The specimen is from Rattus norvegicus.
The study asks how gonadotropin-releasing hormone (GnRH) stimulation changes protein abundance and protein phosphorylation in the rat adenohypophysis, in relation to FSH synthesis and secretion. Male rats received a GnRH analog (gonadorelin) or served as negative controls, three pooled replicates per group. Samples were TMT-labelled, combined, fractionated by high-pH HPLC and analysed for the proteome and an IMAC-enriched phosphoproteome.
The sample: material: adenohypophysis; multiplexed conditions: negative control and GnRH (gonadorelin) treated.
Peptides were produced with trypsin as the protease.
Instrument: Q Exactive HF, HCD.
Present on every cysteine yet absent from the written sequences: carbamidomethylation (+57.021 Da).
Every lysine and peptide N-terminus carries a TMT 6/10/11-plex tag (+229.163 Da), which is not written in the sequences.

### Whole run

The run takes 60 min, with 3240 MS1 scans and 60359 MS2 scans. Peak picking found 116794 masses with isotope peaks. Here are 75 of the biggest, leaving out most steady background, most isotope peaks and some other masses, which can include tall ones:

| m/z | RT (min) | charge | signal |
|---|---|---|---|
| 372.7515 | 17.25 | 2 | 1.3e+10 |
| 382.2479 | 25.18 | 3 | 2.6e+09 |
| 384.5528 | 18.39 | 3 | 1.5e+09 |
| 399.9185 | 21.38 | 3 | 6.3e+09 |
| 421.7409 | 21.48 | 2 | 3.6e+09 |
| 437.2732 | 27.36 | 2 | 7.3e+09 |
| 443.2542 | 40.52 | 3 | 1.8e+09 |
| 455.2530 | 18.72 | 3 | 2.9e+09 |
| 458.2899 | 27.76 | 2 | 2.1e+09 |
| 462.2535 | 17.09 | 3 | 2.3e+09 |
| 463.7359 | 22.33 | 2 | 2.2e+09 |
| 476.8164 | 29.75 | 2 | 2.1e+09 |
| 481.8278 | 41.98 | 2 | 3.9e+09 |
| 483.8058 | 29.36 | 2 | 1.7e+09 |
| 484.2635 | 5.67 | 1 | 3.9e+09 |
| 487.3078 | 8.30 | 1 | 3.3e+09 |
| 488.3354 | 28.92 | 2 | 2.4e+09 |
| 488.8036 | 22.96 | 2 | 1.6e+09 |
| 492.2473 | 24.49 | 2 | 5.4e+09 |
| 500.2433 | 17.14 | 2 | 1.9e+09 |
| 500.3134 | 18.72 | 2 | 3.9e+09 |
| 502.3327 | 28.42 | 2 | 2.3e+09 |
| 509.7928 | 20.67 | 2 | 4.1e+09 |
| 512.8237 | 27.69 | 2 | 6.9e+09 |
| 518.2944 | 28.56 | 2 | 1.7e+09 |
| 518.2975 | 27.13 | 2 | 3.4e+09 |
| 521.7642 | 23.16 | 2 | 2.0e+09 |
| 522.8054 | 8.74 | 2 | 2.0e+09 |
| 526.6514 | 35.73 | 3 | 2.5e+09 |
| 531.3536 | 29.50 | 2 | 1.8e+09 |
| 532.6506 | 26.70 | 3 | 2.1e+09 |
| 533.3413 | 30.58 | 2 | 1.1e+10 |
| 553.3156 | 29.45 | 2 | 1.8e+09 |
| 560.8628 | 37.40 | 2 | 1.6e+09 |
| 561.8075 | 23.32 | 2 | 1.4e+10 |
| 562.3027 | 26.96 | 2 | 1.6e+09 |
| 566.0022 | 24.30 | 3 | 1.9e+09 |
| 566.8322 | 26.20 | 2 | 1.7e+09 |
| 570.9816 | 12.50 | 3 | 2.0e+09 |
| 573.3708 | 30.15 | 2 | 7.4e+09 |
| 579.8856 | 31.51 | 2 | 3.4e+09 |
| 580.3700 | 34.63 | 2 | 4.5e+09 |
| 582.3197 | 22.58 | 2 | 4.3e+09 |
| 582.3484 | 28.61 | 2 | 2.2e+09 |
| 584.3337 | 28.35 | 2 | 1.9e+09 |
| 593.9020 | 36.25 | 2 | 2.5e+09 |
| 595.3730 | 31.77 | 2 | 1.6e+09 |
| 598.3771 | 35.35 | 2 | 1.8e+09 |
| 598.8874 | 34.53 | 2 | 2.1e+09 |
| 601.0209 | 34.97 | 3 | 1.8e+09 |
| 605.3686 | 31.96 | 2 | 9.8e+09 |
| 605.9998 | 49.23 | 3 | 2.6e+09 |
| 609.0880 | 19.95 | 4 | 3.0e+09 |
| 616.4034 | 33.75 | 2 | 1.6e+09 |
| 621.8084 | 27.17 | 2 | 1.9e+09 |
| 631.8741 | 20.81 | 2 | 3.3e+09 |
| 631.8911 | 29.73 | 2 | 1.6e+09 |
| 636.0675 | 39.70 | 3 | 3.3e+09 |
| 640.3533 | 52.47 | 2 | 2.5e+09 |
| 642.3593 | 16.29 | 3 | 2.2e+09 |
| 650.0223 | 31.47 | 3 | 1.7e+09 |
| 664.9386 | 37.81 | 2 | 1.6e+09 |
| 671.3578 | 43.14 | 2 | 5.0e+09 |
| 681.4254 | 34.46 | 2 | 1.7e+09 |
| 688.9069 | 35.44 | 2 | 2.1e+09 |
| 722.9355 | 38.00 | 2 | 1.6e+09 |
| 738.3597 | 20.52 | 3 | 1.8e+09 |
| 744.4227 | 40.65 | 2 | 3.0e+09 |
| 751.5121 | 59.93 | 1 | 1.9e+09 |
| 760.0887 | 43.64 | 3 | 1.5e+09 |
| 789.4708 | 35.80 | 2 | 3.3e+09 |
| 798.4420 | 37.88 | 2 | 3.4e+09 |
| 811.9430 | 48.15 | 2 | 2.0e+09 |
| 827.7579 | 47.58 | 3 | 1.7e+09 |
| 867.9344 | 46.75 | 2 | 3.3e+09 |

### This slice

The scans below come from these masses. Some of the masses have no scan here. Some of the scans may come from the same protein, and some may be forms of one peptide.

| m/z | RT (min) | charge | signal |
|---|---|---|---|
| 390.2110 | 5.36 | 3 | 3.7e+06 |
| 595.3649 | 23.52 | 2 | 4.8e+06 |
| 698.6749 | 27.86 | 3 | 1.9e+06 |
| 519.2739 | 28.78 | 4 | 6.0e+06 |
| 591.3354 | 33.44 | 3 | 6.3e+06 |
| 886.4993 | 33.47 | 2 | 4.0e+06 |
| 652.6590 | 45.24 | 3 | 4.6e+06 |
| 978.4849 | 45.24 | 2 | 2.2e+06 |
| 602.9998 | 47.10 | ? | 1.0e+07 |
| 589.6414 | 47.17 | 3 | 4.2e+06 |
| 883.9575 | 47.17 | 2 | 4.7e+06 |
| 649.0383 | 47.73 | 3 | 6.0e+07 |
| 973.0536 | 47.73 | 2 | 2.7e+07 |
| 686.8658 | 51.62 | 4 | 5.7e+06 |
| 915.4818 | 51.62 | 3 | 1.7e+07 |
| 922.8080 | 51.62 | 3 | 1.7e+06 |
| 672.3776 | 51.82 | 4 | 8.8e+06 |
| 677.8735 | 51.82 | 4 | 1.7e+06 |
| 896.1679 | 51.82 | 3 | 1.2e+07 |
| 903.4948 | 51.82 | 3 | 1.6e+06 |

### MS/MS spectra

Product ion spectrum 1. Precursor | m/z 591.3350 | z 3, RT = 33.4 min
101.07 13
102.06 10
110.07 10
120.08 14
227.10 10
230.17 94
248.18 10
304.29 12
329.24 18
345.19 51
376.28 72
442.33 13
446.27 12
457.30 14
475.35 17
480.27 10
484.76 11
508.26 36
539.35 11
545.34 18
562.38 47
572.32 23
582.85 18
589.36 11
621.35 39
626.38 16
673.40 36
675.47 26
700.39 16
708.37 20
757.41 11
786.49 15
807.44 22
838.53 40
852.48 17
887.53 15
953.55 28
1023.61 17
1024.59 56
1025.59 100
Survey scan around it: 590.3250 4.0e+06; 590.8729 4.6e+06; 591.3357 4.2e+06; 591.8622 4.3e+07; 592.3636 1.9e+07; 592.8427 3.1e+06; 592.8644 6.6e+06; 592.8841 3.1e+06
Putative IDs:
  VQDQGQTLQVTGLR	confident, 99%
From: Aldehyde dehydrogenase family 16 member A1 (Aldh16a1, Q3T1L0)
Labelled peaks:
101.07: imm Q
230.17: tag ion
329.24: b1
446.27: y4
457.30: b2
545.34: y5
572.32: b3
673.40: y6
700.39: b4
757.41: b5
786.49: y7
887.53: y8

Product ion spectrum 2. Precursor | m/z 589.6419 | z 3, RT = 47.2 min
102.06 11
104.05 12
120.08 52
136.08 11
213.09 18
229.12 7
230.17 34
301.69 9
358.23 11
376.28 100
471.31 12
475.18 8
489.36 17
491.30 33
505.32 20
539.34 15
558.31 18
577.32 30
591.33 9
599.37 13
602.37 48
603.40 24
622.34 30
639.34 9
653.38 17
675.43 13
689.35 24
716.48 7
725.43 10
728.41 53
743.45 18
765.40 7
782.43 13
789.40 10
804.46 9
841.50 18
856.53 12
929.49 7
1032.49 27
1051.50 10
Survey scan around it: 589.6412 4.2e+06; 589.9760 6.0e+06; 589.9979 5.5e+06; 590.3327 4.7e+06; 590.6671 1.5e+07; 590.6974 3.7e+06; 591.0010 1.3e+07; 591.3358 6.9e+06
Putative IDs:
  QAEMLDDLMDK	confident, 99%
From: Adenylate kinase 2, mitochondrial (Ak2, P29410)
Labelled peaks:
102.06: imm E
104.05: imm M
230.17: tag ion
358.23: b1
376.28: y1
475.18: internal MLDD
491.30: y2
558.31: b3
622.34: y3
689.35: b4
1032.49: b7
Probably mixed in: ISM(ox)PDFDLNLK [z=3] - y2 489.36, b3 577.32, y4 716.48, b5 789.40, b7 1051.50

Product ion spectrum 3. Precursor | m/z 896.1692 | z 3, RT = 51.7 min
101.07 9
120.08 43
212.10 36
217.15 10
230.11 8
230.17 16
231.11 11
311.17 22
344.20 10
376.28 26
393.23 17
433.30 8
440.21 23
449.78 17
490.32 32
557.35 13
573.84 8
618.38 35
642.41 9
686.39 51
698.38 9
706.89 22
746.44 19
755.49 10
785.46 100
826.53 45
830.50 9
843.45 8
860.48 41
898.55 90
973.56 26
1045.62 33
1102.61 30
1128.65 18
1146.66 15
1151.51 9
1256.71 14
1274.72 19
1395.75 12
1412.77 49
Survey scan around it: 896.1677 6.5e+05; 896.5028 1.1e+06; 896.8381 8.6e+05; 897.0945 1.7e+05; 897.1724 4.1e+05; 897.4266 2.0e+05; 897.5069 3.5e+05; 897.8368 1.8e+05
Putative IDs:
  DIVEVLFTQPNVELNQQNK	confident, 99%
From: Osteoclast-stimulating factor 1 (Ostf1, Q6P686)
Labelled peaks:
101.07: imm Q
120.08: imm F
212.10: internal PN
230.11: internal TQ
230.17: tag ion
311.17: internal PNV
376.28: y1
440.21: internal PNVE
490.32: y2
557.35: b3
618.38: y3
686.39: b4
698.38: y10-NH3 2+
706.89: y10 2+
746.44: y4
785.46: b5
843.45: y5-NH3
860.48: y5
898.55: b6
973.56: y6
1045.62: b7
1102.61: y7
1128.65: b8-H2O
1146.66: b8
1256.71: b9-H2O
1274.72: b9
1395.75: y10-NH3
1412.77: y10

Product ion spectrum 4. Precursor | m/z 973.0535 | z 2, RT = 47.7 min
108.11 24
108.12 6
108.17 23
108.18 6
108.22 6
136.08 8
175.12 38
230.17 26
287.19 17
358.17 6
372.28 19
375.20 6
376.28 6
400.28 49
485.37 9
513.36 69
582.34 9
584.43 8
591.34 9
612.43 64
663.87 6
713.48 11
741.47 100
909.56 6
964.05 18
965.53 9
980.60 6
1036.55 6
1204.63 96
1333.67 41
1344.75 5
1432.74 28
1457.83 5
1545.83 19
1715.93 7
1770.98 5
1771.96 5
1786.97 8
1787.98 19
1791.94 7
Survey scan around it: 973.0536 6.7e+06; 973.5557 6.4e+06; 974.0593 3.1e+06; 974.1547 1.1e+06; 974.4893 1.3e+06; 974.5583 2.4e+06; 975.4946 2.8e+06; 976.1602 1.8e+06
Putative IDs:
  GLLVEPAANSYLLAER	confident, 99%
From: Protein-glutamine gamma-glutamyltransferase 2 (Tgm2, Q9WVJ6)
Labelled peaks:
136.08: imm Y
175.12: y1
230.17: tag ion
287.19: b1
358.17: y3-NH3
372.28: a2
375.20: y3
400.28: b2
485.37: a3
513.36: b3
584.43: a4
612.43: b4
713.48: a5
741.47: b5
909.56: b7
964.05: precursor-H2O 2+
980.60: b8
1036.55: y9
1204.63: y11
1333.67: y12
1344.75: b11
1432.74: y13
1457.83: b12
1545.83: y14
1770.98: b15

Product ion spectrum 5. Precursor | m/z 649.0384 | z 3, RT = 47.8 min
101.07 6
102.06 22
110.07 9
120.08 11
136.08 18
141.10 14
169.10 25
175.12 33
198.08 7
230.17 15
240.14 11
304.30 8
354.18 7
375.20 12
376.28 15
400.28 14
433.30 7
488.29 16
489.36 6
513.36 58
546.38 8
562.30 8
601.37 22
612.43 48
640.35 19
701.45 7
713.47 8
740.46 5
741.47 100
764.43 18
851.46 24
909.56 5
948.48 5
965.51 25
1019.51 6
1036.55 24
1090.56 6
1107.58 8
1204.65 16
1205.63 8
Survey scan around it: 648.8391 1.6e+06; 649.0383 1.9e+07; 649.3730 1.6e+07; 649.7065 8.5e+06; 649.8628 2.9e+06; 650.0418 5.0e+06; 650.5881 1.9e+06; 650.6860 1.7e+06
Same neutral mass as scan 4, in a different charge state and at about the same time. Shared peaks include that scan's b3, b4, b5, b7, y1, y3, y9 and y11.
Putative IDs:
  GLLVEPAANSYLLAER	confident, 99%
From: Protein-glutamine gamma-glutamyltransferase 2 (Tgm2, Q9WVJ6)
Labelled peaks:
102.06: imm E
136.08: imm Y
141.10: internal PA-CO
169.10: internal PA
175.12: y1
230.17: tag ion
240.14: internal PAA
354.18: internal PAAN
375.20: y3
400.28: b2
488.29: y4
513.36: b3
601.37: y5
612.43: b4
713.47: a5
741.47: b5
764.43: y6
851.46: y7
909.56: b7
948.48: y8-NH3
965.51: y8
1019.51: y9-NH3
1036.55: y9
1090.56: y10-NH3
1107.58: y10
1204.65: y11

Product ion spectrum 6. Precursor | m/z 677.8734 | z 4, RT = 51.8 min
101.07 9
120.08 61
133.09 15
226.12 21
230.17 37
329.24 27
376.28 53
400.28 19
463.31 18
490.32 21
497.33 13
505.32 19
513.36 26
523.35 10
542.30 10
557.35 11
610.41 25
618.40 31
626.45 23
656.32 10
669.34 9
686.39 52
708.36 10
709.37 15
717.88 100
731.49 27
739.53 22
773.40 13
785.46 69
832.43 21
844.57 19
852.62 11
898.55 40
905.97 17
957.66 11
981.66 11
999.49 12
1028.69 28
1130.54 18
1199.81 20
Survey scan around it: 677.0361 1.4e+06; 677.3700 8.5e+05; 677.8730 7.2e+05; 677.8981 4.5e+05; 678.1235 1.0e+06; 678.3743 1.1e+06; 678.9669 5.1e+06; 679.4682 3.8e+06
Relative to scan 3, this peptide measures about 21.98 Da heavier. Shared peaks include that scan's b3, b4, b5, b6, y1 and y2. Moved by the same mass, divided by the ion's charge: that scan's y10 2+ to 717.88.
Putative IDs:
  DIVEVLFTQPNVELNQQNK with a sodium ion in place of a proton (+21.982 Da) (unlocalised)	fairly confident, 90%
From: Osteoclast-stimulating factor 1 (Ostf1, Q6P686)
Labelled peaks:
101.07: imm Q
120.08: imm F
226.12: internal QP
230.17: tag ion
376.28: y1
490.32: y2
557.35: b3
686.39: b4
709.37: y10-NH3 2+
717.88: y10 2+
773.40: y11-NH3 2+
785.46: b5
832.43: y12 2+
898.55: b6
905.97: y13 2+

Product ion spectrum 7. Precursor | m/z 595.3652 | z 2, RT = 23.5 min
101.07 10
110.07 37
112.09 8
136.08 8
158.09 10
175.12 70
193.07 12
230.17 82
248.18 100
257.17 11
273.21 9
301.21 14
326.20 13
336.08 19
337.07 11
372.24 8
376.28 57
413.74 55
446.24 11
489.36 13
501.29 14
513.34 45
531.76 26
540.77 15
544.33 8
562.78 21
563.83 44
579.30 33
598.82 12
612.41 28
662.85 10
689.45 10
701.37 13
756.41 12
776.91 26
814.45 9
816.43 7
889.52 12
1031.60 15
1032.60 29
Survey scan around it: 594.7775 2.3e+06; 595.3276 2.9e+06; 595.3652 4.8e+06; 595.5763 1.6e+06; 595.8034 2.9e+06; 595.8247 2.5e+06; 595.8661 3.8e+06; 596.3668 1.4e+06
Putative IDs:
  AAEAELK	leaning, 80%
  AAEEALK	doubtful, 15%
More than one sequence is compatible with the scan.
From: Intraflagellar transport protein 56 (Ift56, Q5U2N8), if the peptide is right
Labelled peaks, taking the likeliest candidate:
230.17: tag ion
273.21: a1
301.21: b1
372.24: b2
376.28: y1
489.36: y2
501.29: b3
689.45: y4
701.37: b5
814.45: b6
889.52: y6

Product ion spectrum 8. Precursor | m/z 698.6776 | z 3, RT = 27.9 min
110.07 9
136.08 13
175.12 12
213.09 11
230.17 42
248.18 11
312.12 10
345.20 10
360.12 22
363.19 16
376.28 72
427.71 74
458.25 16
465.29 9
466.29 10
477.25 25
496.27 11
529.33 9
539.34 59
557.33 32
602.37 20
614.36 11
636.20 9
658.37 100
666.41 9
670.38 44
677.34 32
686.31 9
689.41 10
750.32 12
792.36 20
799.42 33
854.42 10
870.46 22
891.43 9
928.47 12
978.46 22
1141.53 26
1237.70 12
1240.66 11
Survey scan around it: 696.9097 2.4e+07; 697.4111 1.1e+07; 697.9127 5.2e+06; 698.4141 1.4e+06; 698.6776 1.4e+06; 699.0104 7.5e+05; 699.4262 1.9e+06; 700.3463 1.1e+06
Putative IDs:
  EHTQEVYSVDWSQTR	confident, 99%
From: Peroxisomal targeting signal 2 receptor (Pex7, Q498S5)
Labelled peaks:
110.07: imm H
136.08: imm Y
175.12: y1
230.17: tag ion
363.19: b4 2+
427.71: b5 2+
477.25: b6 2+
496.27: b2
677.34: y5
792.36: y6
854.42: b5
891.43: y7
978.46: y8
1141.53: y9

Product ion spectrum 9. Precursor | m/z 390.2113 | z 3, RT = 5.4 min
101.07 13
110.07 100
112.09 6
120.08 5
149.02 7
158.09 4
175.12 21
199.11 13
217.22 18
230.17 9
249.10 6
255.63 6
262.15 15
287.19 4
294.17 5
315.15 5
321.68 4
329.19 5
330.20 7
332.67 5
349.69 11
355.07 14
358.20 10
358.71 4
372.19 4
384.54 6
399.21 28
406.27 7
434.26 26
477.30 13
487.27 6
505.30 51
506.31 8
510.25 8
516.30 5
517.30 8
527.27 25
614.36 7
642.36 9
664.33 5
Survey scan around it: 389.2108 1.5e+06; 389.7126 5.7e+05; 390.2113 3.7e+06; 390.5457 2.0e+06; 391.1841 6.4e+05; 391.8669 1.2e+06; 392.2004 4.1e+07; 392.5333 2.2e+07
Putative IDs:
  GFAHQHSR	confident, 99%
From: non-specific serine/threonine protein kinase (Stk25, A0A8I5ZQ80)
Labelled peaks:
101.07: imm Q
110.07: imm H
112.09: imm R-NH3
120.08: imm F
158.09: y1-NH3
175.12: y1
230.17: tag ion
255.63: y4-NH3 2+
262.15: y2
287.19: b1
321.68: b4 2+
332.67: y5 2+
384.54: precursor-NH3 3+
399.21: y3
406.27: a2
434.26: b2
477.30: a3
505.30: b3
510.25: y4-NH3
527.27: y4
614.36: a4
642.36: b4
664.33: y5

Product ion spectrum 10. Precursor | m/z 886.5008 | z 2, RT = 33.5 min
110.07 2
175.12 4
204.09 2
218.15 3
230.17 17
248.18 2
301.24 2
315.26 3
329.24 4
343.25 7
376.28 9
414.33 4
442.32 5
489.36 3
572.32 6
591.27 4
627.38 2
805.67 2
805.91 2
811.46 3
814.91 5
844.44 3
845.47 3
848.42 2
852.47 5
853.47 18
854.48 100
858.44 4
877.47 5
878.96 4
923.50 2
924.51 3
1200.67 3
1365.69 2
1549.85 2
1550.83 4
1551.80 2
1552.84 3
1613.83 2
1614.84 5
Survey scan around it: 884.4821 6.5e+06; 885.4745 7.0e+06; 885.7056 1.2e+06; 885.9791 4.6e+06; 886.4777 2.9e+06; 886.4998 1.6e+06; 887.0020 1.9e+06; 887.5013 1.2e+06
Putative IDs:
  VQDQGQTLQVTGLR	tentative, 60%
From: Aldehyde dehydrogenase family 16 member A1 (Aldh16a1, Q3T1L0), if the peptide is right
Labelled peaks:
175.12: y1
230.17: tag ion
301.24: a1
329.24: b1
572.32: b3
1200.67: y11

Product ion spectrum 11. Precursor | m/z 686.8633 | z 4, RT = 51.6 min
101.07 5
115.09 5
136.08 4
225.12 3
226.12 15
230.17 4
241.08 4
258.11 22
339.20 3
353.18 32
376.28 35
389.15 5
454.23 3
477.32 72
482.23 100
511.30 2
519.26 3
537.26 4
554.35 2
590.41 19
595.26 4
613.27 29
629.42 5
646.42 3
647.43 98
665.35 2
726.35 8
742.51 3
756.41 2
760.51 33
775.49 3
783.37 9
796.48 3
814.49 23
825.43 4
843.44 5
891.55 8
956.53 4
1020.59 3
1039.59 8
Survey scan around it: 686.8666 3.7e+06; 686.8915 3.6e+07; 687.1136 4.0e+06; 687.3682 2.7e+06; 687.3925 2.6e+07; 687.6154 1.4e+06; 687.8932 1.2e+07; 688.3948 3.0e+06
Putative IDs:
  NPLSDSLYDCVFTVEGAGLTK	fairly confident, 90%
From: Protein-glutamine gamma-glutamyltransferase 2 (Tgm2, Q9WVJ6)
Labelled peaks:
136.08: imm Y
230.17: tag ion
258.11: internal EGA
376.28: y1
477.32: y2
554.35: b3
590.41: y3
629.42: y4-H2O
647.43: y4
756.41: b5
775.49: y6
825.43: b6-H2O
843.44: b6
956.53: b7

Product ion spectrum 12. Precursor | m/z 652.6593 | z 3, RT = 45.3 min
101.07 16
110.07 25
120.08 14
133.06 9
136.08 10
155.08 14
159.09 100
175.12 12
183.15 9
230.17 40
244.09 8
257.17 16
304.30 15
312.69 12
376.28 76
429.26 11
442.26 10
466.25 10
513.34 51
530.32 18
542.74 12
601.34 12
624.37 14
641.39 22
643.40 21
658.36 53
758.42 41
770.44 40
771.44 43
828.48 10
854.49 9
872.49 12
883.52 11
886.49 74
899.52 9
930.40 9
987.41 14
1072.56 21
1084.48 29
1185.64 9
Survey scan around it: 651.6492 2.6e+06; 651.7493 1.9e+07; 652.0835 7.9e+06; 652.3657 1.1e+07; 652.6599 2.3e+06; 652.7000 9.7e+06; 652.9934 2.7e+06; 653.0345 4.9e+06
Putative IDs:
  VDVDLTPGSFDDQYR	confident, 99%
From: NAD(P)(+)--arginine ADP-ribosyltransferase (Art4, F1MA10)
Labelled peaks:
101.07: imm Q
120.08: imm F
136.08: imm Y
175.12: y1
230.17: tag ion
466.25: y3
542.74: y9 2+
658.36: b4
771.44: b5
854.49: b6-H2O
872.49: b6
930.40: y7
987.41: y8
1084.48: y9
Probably mixed in: AQTLDQWLEQHK [z=3] - y1 376.28, b2 429.26, y2 513.34, b3 530.32, y3 641.39, b4 643.40, b5 758.42, y4 770.44, y5 883.52, b6 886.49, b7 1072.56, b8 1185.64

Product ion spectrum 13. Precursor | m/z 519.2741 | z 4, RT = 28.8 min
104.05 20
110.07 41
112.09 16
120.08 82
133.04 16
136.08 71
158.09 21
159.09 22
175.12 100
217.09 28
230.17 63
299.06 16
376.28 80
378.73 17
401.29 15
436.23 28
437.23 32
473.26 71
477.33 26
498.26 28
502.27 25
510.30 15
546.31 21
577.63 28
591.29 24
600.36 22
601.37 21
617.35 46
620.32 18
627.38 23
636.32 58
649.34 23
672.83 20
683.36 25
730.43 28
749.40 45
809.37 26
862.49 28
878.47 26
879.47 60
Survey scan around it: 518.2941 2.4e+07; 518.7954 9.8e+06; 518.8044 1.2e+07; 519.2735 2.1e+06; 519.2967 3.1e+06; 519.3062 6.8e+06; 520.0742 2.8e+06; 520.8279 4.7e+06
Putative IDs:
  AGSTALYWACHGGHK	confident, 99%
From: Osteoclast-stimulating factor 1 (Ostf1, Q6P686)
Labelled peaks:
110.07: imm H
133.04: imm C(cam)
136.08: imm Y
159.09: imm W
230.17: tag ion
376.28: y1
498.26: y7 2+
546.31: b4
591.29: y8 2+
617.35: b5
627.38: y4
672.83: y9 2+
730.43: b6
Probably mixed in: GADFQCFQQAR [z=3] - y1 175.12, b3 473.26, y4 502.27, b4 620.32, y5 649.34, y6 809.37

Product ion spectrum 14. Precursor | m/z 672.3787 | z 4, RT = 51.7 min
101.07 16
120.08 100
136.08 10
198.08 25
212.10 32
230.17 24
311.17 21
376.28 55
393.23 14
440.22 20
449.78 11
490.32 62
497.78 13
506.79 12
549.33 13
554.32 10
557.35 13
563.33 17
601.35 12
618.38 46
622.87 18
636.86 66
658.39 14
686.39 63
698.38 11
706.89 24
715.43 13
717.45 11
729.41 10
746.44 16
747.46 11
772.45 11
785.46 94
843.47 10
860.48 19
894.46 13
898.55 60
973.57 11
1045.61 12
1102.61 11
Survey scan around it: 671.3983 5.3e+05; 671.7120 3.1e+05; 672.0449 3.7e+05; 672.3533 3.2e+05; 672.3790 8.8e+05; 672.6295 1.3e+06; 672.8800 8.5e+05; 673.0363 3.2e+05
The same neutral mass as scan 3, in a different charge state and at about the same time. The peaks in common include that scan's y1, y2, y3, y4, y5, y6, y7 and y10 2+.
Putative IDs:
  DIVEVLFTQPNVELNQQNK	confident, 99%
From: Osteoclast-stimulating factor 1 (Ostf1, Q6P686)
Labelled peaks:
101.07: imm Q
120.08: imm F
212.10: internal PN
230.17: tag ion
311.17: internal PNV
376.28: y1
440.22: internal PNVE
490.32: y2
557.35: b3
601.35: y3-NH3
618.38: y3
686.39: b4
698.38: y10-NH3 2+
706.89: y10 2+
729.41: y4-NH3
746.44: y4
785.46: b5
860.48: y5
898.55: b6
973.57: y6
1045.61: b7
1102.61: y7

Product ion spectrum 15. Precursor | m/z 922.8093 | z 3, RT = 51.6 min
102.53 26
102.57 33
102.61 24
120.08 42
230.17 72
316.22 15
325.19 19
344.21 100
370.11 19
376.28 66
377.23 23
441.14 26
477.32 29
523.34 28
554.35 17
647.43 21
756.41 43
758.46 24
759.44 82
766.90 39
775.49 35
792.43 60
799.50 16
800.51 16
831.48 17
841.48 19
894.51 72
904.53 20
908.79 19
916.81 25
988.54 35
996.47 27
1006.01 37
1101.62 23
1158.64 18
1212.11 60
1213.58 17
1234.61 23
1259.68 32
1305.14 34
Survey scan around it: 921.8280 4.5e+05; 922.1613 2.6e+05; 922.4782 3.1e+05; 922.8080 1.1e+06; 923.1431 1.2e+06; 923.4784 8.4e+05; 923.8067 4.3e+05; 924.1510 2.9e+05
Putative IDs: not identified

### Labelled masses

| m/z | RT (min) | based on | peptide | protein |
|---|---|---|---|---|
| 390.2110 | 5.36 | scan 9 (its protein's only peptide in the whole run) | GFAHQHSR | Stk25 (rests on one peptide) |
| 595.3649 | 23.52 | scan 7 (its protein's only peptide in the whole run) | AAEAELK (uncertain) | Ift56, if the peptide is right (rests on one peptide) |
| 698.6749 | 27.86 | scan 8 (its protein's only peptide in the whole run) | EHTQEVYSVDWSQTR | Pex7 (rests on one peptide) |
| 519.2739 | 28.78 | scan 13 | AGSTALYWACHGGHK | Ostf1 |
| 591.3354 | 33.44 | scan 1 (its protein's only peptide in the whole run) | VQDQGQTLQVTGLR | Aldh16a1 (rests on one peptide) |
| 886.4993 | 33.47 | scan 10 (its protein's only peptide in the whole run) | VQDQGQTLQVTGLR (uncertain) | Aldh16a1, if the peptide is right (rests on one peptide) |
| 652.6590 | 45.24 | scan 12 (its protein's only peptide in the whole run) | VDVDLTPGSFDDQYR | Art4 (rests on one peptide) |
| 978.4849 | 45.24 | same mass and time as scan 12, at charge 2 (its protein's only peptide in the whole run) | VDVDLTPGSFDDQYR | Art4 (rests on one peptide) |
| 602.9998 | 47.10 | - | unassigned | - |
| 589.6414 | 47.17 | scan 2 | QAEMLDDLMDK | Ak2 |
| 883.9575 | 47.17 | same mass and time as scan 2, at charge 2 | QAEMLDDLMDK | Ak2 |
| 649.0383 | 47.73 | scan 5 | GLLVEPAANSYLLAER | Tgm2 |
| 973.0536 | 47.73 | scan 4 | GLLVEPAANSYLLAER | Tgm2 |
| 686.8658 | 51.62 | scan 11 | NPLSDSLYDCVFTVEGAGLTK | Tgm2 |
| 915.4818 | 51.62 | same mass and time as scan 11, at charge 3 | NPLSDSLYDCVFTVEGAGLTK | Tgm2 |
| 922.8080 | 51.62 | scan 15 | unassigned | - |
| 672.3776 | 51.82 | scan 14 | DIVEVLFTQPNVELNQQNK | Ostf1 |
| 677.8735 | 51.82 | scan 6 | DIVEVLFTQPNVELNQQNK + a sodium ion in place of a proton (+21.982 Da) (site open) | Ostf1 |
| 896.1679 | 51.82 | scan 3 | DIVEVLFTQPNVELNQQNK | Ostf1 |
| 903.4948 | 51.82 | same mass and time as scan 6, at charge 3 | DIVEVLFTQPNVELNQQNK with a sodium ion in place of a proton (+21.982 Da); the site is not settled | Ostf1 |

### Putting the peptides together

- Scans 3, 6, 13 and 14: 2 peptides of Osteoclast-stimulating factor 1 (Ostf1, Q6P686). These scans cover residues 105-138 of its 214 residues.
- Scans 4, 5 and 11: 2 peptides of Protein-glutamine gamma-glutamyltransferase 2 (Tgm2, Q9WVJ6). These scans cover residues 564-579 and 610-630 of its 686 residues.